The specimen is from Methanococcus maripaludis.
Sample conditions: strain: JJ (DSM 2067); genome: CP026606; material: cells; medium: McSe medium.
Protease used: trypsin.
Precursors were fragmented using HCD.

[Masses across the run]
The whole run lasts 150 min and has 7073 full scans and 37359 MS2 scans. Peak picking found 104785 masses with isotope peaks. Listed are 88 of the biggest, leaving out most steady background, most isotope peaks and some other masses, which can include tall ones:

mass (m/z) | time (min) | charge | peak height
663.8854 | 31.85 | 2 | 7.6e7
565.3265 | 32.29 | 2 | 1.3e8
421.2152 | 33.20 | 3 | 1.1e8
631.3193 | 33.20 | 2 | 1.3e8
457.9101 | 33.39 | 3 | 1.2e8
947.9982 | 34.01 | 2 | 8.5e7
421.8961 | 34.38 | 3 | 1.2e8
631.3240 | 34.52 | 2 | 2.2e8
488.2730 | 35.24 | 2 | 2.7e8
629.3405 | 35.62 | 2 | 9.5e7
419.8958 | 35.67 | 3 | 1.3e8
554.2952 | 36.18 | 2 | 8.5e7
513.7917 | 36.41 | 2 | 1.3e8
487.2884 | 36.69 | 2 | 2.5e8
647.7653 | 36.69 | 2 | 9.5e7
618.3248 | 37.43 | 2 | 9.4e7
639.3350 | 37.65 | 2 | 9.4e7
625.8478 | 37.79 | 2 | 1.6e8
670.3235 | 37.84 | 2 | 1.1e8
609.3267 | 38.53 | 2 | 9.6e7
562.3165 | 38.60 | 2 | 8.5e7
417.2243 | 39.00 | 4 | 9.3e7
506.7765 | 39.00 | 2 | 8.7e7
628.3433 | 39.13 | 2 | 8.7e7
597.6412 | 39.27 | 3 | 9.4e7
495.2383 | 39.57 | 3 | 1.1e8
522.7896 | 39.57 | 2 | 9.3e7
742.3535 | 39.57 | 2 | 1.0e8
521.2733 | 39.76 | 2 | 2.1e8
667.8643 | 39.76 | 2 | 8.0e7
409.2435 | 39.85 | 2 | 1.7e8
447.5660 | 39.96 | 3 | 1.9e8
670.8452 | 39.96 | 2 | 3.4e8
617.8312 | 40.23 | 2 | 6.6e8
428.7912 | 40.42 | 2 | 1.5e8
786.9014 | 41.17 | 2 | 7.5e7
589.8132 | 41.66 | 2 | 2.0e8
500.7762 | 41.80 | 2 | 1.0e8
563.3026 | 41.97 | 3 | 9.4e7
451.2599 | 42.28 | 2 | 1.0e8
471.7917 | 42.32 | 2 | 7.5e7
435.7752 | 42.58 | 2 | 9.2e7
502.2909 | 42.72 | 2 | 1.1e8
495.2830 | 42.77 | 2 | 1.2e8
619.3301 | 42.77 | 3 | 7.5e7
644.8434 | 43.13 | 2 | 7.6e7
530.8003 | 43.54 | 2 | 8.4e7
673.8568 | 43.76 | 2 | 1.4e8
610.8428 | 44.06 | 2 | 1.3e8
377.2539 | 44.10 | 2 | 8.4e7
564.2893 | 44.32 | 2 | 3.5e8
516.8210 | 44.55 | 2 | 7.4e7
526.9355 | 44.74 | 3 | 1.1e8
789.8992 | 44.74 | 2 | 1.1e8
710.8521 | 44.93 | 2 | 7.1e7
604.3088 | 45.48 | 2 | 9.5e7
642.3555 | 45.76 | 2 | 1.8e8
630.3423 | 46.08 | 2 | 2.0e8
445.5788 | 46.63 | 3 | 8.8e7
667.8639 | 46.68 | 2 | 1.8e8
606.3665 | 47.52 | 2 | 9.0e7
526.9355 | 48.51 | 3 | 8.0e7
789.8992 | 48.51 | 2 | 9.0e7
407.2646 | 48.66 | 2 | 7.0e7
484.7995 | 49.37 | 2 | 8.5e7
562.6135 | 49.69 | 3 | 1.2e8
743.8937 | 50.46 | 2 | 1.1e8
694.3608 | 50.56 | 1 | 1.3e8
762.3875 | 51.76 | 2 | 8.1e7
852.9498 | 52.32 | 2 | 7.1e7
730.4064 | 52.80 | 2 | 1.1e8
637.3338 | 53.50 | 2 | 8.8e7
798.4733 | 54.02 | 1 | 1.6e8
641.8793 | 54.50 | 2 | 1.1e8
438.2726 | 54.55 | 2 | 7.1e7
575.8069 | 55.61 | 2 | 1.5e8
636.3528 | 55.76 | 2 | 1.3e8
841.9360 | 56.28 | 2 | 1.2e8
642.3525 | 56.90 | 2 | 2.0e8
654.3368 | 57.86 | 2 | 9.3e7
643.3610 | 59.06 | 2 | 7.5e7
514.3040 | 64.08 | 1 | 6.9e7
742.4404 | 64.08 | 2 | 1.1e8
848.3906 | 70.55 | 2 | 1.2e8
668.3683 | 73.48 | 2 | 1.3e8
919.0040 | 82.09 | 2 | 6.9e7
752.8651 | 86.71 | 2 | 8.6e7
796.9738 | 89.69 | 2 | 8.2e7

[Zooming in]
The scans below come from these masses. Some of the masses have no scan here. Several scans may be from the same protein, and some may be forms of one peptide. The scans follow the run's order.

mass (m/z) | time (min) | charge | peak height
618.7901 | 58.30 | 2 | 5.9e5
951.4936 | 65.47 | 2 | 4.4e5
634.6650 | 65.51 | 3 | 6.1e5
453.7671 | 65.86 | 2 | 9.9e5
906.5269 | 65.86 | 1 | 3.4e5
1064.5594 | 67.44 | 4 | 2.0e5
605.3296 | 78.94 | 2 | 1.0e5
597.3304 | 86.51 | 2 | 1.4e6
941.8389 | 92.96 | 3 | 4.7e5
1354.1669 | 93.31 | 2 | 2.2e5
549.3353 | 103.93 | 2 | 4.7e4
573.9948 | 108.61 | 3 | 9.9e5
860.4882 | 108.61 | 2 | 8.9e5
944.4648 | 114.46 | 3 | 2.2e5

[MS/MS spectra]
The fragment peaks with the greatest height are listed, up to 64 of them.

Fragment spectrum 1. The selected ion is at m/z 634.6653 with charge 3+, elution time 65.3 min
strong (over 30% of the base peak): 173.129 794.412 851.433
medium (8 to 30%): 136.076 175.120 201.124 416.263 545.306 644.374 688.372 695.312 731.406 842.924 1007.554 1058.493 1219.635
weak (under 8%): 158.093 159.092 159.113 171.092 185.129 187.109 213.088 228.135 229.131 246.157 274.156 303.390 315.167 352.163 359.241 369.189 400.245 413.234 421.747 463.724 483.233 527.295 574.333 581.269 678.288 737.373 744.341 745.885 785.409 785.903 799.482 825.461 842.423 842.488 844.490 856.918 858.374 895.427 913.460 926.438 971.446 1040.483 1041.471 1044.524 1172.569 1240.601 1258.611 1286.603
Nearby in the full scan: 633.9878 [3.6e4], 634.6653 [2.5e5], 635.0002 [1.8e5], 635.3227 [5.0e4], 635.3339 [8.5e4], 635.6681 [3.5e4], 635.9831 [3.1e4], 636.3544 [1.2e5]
Marked peaks: 175.120 -> y1+, 246.157 -> y2+, 359.241 -> y3+, 416.263 -> y4+, 545.306 -> y5+, 644.374 -> y6+, 731.406 -> y7+, 844.490 -> y8+, 1007.554 -> y9+, 1219.635 -> y11+, 688.372 -> y12++, 745.885 -> y13++, 794.412 -> y14++, 851.433 -> y15++, 201.124 -> b2+, 315.167 -> b3+, 895.427 -> b8+, 1058.493 -> b9+, 1258.611 -> b11+, 158.093 -> y1-NH3+, 229.131 -> y2-NH3+, 527.295 -> y5-H2O+, 737.373 -> y13-NH3++, 785.409 -> y14-H2O++, 785.903 -> y14-NH3++, 842.423 -> y15-H2O++, 842.924 -> y15-NH3++, 1040.483 -> b9-H2O+, 1041.471 -> b9-NH3+, 1240.601 -> b11-H2O+, 173.129 -> a2+, 159.113 -> internal-SV-CO, 185.129 -> internal-LA, 187.109 -> internal-SV, 213.088 -> internal-PD, 228.135 -> internal-IN, 369.189 -> internal-PDR, 483.233 -> internal-NPDR, 581.269 -> internal-PDRPD, 136.076 -> immonium Y
Ranking:
1. SINPDRPDYLSVEGLAR 99%

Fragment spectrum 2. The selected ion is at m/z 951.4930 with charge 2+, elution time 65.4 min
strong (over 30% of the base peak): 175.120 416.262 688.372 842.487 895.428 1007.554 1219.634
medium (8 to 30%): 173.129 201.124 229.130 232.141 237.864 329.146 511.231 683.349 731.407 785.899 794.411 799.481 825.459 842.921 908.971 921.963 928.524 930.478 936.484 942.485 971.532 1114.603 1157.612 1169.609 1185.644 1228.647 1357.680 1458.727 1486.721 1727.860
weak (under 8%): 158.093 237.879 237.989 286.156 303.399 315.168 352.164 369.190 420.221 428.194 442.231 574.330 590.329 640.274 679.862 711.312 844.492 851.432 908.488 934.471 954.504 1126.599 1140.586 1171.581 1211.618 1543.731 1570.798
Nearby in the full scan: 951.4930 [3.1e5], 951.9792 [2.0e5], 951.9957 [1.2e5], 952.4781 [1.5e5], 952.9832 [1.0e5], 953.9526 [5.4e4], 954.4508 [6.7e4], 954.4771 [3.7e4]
Same neutral mass as scan 1, in a different charge state and at about the same time. The peaks in common include scan 1's y4+, y7+, y8+, y9+, y11+, y12++, y14++ and y15++.
Marked peaks: 175.120 -> y1+, 416.262 -> y4+, 731.407 -> y7+, 844.492 -> y8+, 1007.554 -> y9+, 1219.634 -> y11+, 688.372 -> y12++, 794.411 -> y14++, 851.432 -> y15++, 201.124 -> b2+, 315.168 -> b3+, 683.349 -> b6+, 895.428 -> b8+, 1171.581 -> b10+, 1357.680 -> b12+, 1486.721 -> b13+, 1543.731 -> b14+, 1727.860 -> b16+, 158.093 -> y1-NH3+, 229.130 -> y2-NH3+, 679.862 -> y12-NH3++, 1570.798 -> y14-NH3+, 785.899 -> y14-NH3++, 842.921 -> y15-NH3++, 173.129 -> a2+, 1458.727 -> a13+, 942.485 -> parent-H2O++, 369.190 -> internal-PDR
Ranking:
1. SINPDRPDYLSVEGLAR 99%

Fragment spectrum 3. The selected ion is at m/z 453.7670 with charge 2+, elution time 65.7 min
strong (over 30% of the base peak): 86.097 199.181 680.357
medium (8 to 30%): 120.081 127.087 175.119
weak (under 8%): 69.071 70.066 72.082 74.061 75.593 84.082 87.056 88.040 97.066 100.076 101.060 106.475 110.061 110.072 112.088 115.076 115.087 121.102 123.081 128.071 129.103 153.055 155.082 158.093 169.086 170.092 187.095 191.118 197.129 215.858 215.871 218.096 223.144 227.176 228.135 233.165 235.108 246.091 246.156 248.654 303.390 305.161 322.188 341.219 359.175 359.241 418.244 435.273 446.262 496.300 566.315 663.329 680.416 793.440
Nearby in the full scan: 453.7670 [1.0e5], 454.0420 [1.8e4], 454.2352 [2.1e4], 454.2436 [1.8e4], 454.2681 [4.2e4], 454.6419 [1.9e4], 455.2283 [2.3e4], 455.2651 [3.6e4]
Marked peaks: 175.119 -> y1+, 322.188 -> y2+, 435.273 -> y3+, 566.315 -> y4+, 680.357 -> y5+, 793.440 -> y6+, 227.176 -> b2+, 341.219 -> b3+, 158.093 -> y1-NH3+, 305.161 -> y2-NH3+, 418.244 -> y3-NH3+, 663.329 -> y5-NH3+, 199.181 -> a2+, 218.096 -> internal-NM-CO, 228.135 -> internal-IN, 246.091 -> internal-NM, 359.175 -> internal-INM, 86.097 -> immonium L/I, 87.056 -> immonium N, 112.088 -> immonium R-NH3, 120.081 -> immonium F
Ranking:
1. IINMIFR 99%

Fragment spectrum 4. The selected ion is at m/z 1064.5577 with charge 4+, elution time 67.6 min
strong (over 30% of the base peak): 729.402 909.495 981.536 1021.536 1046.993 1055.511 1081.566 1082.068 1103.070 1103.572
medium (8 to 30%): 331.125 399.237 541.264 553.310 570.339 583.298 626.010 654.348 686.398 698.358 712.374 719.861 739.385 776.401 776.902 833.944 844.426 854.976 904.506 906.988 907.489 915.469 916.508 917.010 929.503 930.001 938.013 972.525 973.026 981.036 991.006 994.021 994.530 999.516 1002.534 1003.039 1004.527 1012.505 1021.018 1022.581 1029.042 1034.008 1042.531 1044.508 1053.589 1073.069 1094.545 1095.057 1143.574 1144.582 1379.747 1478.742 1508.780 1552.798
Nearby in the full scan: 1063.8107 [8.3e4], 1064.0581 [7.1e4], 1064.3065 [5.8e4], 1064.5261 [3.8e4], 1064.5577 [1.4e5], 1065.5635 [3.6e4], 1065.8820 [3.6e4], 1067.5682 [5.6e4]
Marked peaks: no ion series assigned
Ranking: no peptide assigned

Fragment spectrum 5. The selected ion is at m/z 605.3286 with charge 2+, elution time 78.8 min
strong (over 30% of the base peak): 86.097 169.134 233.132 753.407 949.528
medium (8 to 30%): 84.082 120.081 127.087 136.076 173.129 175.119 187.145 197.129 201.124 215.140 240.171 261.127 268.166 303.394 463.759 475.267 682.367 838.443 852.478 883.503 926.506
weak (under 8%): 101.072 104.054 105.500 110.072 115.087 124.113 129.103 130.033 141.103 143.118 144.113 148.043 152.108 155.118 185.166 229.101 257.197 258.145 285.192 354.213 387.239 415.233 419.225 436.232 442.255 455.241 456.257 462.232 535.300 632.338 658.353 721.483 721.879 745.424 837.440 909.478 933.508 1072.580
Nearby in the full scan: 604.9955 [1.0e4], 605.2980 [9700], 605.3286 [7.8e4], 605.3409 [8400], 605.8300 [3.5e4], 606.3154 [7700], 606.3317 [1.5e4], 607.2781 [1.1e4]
Marked peaks: 175.119 -> y1+, 436.232 -> y3+, 535.300 -> y4+, 682.367 -> y5+, 753.407 -> y6+, 852.478 -> y7+, 949.528 -> y8+, 475.267 -> y8++, 261.127 -> b2+, 197.129 -> b2-CH4SO+, 233.132 -> a2+, 268.166 -> internal-PVA, 415.233 -> internal-PVAF, 86.097 -> immonium L/I, 104.054 -> immonium M, 120.081 -> immonium F
Ranking:
1. M(ox)IPVAFVFNR 99%

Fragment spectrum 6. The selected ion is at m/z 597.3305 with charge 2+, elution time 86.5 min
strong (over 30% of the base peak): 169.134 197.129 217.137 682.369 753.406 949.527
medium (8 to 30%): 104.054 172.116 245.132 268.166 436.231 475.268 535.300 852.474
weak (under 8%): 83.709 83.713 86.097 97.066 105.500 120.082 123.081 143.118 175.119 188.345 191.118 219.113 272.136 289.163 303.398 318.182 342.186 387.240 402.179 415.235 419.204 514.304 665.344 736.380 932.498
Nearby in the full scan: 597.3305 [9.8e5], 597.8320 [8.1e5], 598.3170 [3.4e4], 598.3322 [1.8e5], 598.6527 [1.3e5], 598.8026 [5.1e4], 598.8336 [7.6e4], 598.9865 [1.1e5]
Relative to scan 5, this peptide measures about 16.00 Da lighter. The peaks in common include that scan's y1+, y3+, y4+, y5+, y6+, y7+, y8+ and y8++. Moved by the same mass: scan 5's b2+ to 245.132.
Marked peaks: 175.119 -> y1+, 289.163 -> y2+, 436.231 -> y3+, 535.300 -> y4+, 682.369 -> y5+, 753.406 -> y6+, 852.474 -> y7+, 949.527 -> y8+, 475.268 -> y8++, 245.132 -> b2+, 342.186 -> b3+, 272.136 -> y2-NH3+, 419.204 -> y3-NH3+, 665.344 -> y5-NH3+, 736.380 -> y6-NH3+, 932.498 -> y8-NH3+, 217.137 -> a2+, 169.134 -> internal-PV-CO, 191.118 -> internal-AF-CO, 197.129 -> internal-PV, 219.113 -> internal-AF, 268.166 -> internal-PVA, 318.182 -> internal-VAF, 415.235 -> internal-PVAF, 514.304 -> internal-PVAFV, 86.097 -> immonium L/I, 104.054 -> immonium M, 120.082 -> immonium F
Ranking:
1. MIPVAFVFNR 99%

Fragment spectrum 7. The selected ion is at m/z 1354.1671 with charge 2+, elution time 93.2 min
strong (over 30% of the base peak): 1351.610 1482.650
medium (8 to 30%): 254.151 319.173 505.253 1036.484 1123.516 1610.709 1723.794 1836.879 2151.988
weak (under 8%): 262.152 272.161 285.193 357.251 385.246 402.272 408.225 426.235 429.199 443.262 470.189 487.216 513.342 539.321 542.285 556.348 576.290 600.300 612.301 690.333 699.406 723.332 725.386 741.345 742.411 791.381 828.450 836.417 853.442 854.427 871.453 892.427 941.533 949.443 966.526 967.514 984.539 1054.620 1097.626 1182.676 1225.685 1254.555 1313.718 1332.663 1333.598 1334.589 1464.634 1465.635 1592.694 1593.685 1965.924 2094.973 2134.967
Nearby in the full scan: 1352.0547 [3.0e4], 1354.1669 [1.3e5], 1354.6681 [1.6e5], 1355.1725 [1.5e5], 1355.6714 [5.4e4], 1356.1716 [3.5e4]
Marked peaks: 262.152 -> y2+, 319.173 -> y3+, 505.253 -> y4+, 576.290 -> y5+, 690.333 -> y6+, 791.381 -> y7+, 892.427 -> y8+, 949.443 -> y9+, 1036.484 -> y10+, 1123.516 -> y11+, 1254.555 -> y12+, 1351.610 -> y13+, 1482.650 -> y14+, 1610.709 -> y15+, 1723.794 -> y16+, 1836.879 -> y17+, 1965.924 -> y18+, 272.161 -> b3+, 385.246 -> b4+, 513.342 -> b5+, 742.411 -> b7+, 871.453 -> b8+, 984.539 -> b9+, 1097.626 -> b10+, 1225.685 -> b11+, 1333.598 -> y13-H2O+, 1334.589 -> y13-NH3+, 1464.634 -> y14-H2O+, 1465.635 -> y14-NH3+, 1592.694 -> y15-H2O+, 1593.685 -> y15-NH3+, 254.151 -> b3-H2O+, 725.386 -> b7-NH3+, 853.442 -> b8-H2O+, 854.427 -> b8-NH3+, 966.526 -> b9-H2O+, 967.514 -> b9-NH3+, 357.251 -> a4+, 487.216 -> internal-KGD(cam)E
Ranking:
1. LSALKGD(cam)EILQMPMSSGTTNAWGSR 65%
2. LSALK(cam)GDEILQMPMSSGTTNAWGSR 10%
3. something unlisted 25%

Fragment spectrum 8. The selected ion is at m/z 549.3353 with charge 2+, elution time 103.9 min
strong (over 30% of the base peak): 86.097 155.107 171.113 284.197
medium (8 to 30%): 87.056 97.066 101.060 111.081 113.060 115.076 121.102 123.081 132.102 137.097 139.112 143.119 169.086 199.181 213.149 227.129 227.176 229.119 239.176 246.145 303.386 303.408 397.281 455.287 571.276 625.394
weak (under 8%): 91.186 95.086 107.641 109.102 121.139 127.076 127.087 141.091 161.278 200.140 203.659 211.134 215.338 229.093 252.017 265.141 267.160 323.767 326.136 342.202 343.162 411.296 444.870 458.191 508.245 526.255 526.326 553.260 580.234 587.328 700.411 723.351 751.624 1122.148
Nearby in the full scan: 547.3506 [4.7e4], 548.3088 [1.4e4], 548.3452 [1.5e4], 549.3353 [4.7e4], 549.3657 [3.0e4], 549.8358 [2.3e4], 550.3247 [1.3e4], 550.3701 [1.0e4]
Marked peaks: 132.102 -> y1+, 246.145 -> y2+, 171.113 -> b2+, 284.197 -> b3+, 397.281 -> b4+, 625.394 -> b6+, 229.119 -> y2-NH3+, 343.162 -> y3-NH3+, 571.276 -> y5-NH3+, 143.119 -> a2+, 342.202 -> internal-ILD, 411.296 -> internal-ALIL, 455.287 -> internal-LILD, 86.097 -> immonium L/I, 87.056 -> immonium N
Ranking:
1. VALILDLNNI 85%
2. something unlisted 15%

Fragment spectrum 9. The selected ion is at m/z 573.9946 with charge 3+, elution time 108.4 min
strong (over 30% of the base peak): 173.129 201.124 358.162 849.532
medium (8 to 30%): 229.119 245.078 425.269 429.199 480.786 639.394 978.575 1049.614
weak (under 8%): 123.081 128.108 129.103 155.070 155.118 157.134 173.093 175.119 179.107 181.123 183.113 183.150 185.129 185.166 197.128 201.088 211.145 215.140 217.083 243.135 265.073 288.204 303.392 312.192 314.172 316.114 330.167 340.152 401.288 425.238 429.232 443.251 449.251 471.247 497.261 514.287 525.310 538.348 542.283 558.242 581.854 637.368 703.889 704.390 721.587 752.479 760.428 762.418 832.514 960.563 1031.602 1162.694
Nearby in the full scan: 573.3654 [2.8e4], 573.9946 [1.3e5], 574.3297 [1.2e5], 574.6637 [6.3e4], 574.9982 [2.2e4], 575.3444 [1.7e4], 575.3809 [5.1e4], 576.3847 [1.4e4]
Marked peaks: 175.119 -> y1+, 288.204 -> y2+, 401.288 -> y3+, 538.348 -> y4+, 639.394 -> y5+, 752.479 -> y6+, 849.532 -> y7+, 425.269 -> y7++, 978.575 -> y8+, 1049.614 -> y9+, 525.310 -> y9++, 1162.694 -> y10+, 581.854 -> y10++, 703.889 -> y12++, 760.428 -> y13++, 201.124 -> b2+, 429.232 -> b4+, 832.514 -> y7-NH3+, 960.563 -> y8-H2O+, 480.786 -> y8-H2O++, 1031.602 -> y9-H2O+, 637.368 -> y11-H2O++, 183.113 -> b2-H2O+, 173.129 -> a2+, 157.134 -> internal-LA-CO, 173.093 -> internal-AE-CO, 183.150 -> internal-PL-CO, 185.129 -> internal-LA, 197.128 -> internal-LT-H2O, 201.088 -> internal-AE, 211.145 -> internal-PL, 215.140 -> internal-LT, 217.083 -> internal-DE-CO, 229.119 -> internal-LD, 243.135 -> internal-EL, 245.078 -> internal-DE, 312.192 -> internal-PLT, 314.172 -> internal-ELA, 340.152 -> internal-LDE-H2O, 358.162 -> internal-LDE, 429.199 -> internal-DELA, 449.251 -> internal-PLTH, 471.247 -> internal-LDEL, 704.390 -> y12++ isotope
Ranking:
1. TVLDELAEPLTHLIR 99%

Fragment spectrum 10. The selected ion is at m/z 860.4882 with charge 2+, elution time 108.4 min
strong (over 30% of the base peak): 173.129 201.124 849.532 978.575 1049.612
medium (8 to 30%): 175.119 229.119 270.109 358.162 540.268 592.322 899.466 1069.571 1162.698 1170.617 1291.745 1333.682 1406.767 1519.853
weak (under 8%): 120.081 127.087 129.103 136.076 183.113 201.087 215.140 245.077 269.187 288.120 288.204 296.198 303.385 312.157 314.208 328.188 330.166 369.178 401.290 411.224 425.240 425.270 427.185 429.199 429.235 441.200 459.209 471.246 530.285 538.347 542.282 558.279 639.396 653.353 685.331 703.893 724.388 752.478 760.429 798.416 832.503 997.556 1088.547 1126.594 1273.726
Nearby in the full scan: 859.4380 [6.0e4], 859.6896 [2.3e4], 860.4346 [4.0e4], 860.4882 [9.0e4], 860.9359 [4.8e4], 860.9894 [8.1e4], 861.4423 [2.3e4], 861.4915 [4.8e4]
The same neutral mass as scan 9, at another charge and at about the same time. Recurring here: scan 9's y6+, y7+, y7++, y8+, y9+, y10+, y12++ and y13++.
Marked peaks: 175.119 -> y1+, 288.204 -> y2+, 401.290 -> y3+, 538.347 -> y4+, 639.396 -> y5+, 752.478 -> y6+, 849.532 -> y7+, 425.270 -> y7++, 978.575 -> y8+, 1049.612 -> y9+, 1162.698 -> y10+, 1291.745 -> y11+, 1406.767 -> y12+, 703.893 -> y12++, 1519.853 -> y13+, 760.429 -> y13++, 201.124 -> b2+, 314.208 -> b3+, 429.235 -> b4+, 558.279 -> b5+, 832.503 -> y7-NH3+, 1273.726 -> y11-H2O+, 183.113 -> b2-H2O+, 296.198 -> b3-H2O+, 411.224 -> b4-H2O+, 540.268 -> b5-H2O+, 653.353 -> b6-H2O+, 724.388 -> b7-H2O+, 173.129 -> a2+, 530.285 -> a5+, 201.087 -> internal-AE, 215.140 -> internal-LT, 229.119 -> internal-LD, 245.077 -> internal-DE, 328.188 -> internal-VLD, 358.162 -> internal-LDE, 429.199 -> internal-DELA, 471.246 -> internal-LDEL
Ranking:
1. TVLDELAEPLTHLIR 99%

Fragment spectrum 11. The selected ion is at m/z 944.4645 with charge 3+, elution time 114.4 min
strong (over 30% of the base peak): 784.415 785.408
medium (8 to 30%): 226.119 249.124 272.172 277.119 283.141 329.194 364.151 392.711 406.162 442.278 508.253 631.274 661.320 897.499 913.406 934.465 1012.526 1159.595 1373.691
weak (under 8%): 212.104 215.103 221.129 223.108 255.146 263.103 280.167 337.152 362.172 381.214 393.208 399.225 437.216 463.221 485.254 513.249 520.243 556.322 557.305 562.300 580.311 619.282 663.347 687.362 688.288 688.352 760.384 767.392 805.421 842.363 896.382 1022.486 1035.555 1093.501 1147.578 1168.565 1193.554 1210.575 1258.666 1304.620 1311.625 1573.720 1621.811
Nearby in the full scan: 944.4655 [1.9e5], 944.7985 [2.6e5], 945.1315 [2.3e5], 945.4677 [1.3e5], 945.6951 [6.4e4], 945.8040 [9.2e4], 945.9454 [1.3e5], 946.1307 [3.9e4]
Marked peaks: 272.172 -> y2+, 442.278 -> y4+, 556.322 -> y5+, 687.362 -> y6+, 784.415 -> y7+, 392.711 -> y7++, 897.499 -> y8+, 1012.526 -> y9+, 1159.595 -> y10+, 1258.666 -> y11+, 1373.691 -> y12+, 1621.811 -> y14+, 277.119 -> b2+, 406.162 -> b3+, 631.274 -> b5+, 842.363 -> b7+, 913.406 -> b8+, 1210.575 -> b11+, 1311.625 -> b12+, 1573.720 -> b14+, 255.146 -> y2-NH3+, 767.392 -> y7-NH3+, 896.382 -> b8-NH3+, 1093.501 -> b10-H2O+, 1193.554 -> b11-NH3+, 249.124 -> a2+, 212.104 -> internal-PN, 215.103 -> internal-DV, 226.119 -> internal-PQ, 263.103 -> internal-FD, 283.141 -> internal-PNA, 362.172 -> internal-FDV, 364.151 -> internal-TFD, 399.225 -> internal-PTVT, 437.216 -> internal-PQPN, 463.221 -> internal-VTFD, 508.253 -> internal-PQPNA, 513.249 -> internal-PMNGL, 580.311 -> internal-PNAPTV, 661.320 -> internal-PTVTFD
Ranking:
1. FEEPQPNAPTVTFDVFDIPMNGLPR 99%

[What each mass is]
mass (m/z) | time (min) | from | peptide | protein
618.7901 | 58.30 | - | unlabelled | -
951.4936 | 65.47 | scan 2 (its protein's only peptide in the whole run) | SINPDRPDYLSVEGLAR | pheT (rests on one peptide)
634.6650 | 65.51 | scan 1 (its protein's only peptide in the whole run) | SINPDRPDYLSVEGLAR | pheT (rests on one peptide)
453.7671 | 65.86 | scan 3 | IINMIFR | Chemotaxis protein CheA (A0A8T4CL67)
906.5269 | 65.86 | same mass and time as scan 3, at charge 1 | IINMIFR | Chemotaxis protein CheA (A0A8T4CL67)
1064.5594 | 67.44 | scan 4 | unlabelled | -
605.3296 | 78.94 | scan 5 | M(ox)IPVAFVFNR | Chemotaxis protein CheA (A0A8T4CL67)
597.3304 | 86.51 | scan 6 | MIPVAFVFNR | Chemotaxis protein CheA (A0A8T4CL67)
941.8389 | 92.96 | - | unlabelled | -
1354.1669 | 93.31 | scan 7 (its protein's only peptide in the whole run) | LSALKGD(cam)EILQMPMSSGTTNAWGSR (uncertain) | cdhD, if the peptide is right (rests on one peptide)
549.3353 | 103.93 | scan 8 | VALILDLNNI | Chemotaxis protein CheA (A0A8T4CL67)
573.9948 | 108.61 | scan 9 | TVLDELAEPLTHLIR | Chemotaxis protein CheA (A0A8T4CL67)
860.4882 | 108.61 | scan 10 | TVLDELAEPLTHLIR | Chemotaxis protein CheA (A0A8T4CL67)
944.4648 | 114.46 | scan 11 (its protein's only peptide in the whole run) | FEEPQPNAPTVTFDVFDIPMNGLPR | cdhD (rests on one peptide)

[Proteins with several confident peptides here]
- Scans 3, 5, 6, 8, 9 and 10: 4 peptides of Chemotaxis protein CheA (HNP85_000631, A0A8T4CL67). These scans cover residues 39-45, 605-614, 644-658 and 911-920 of its 920 residues.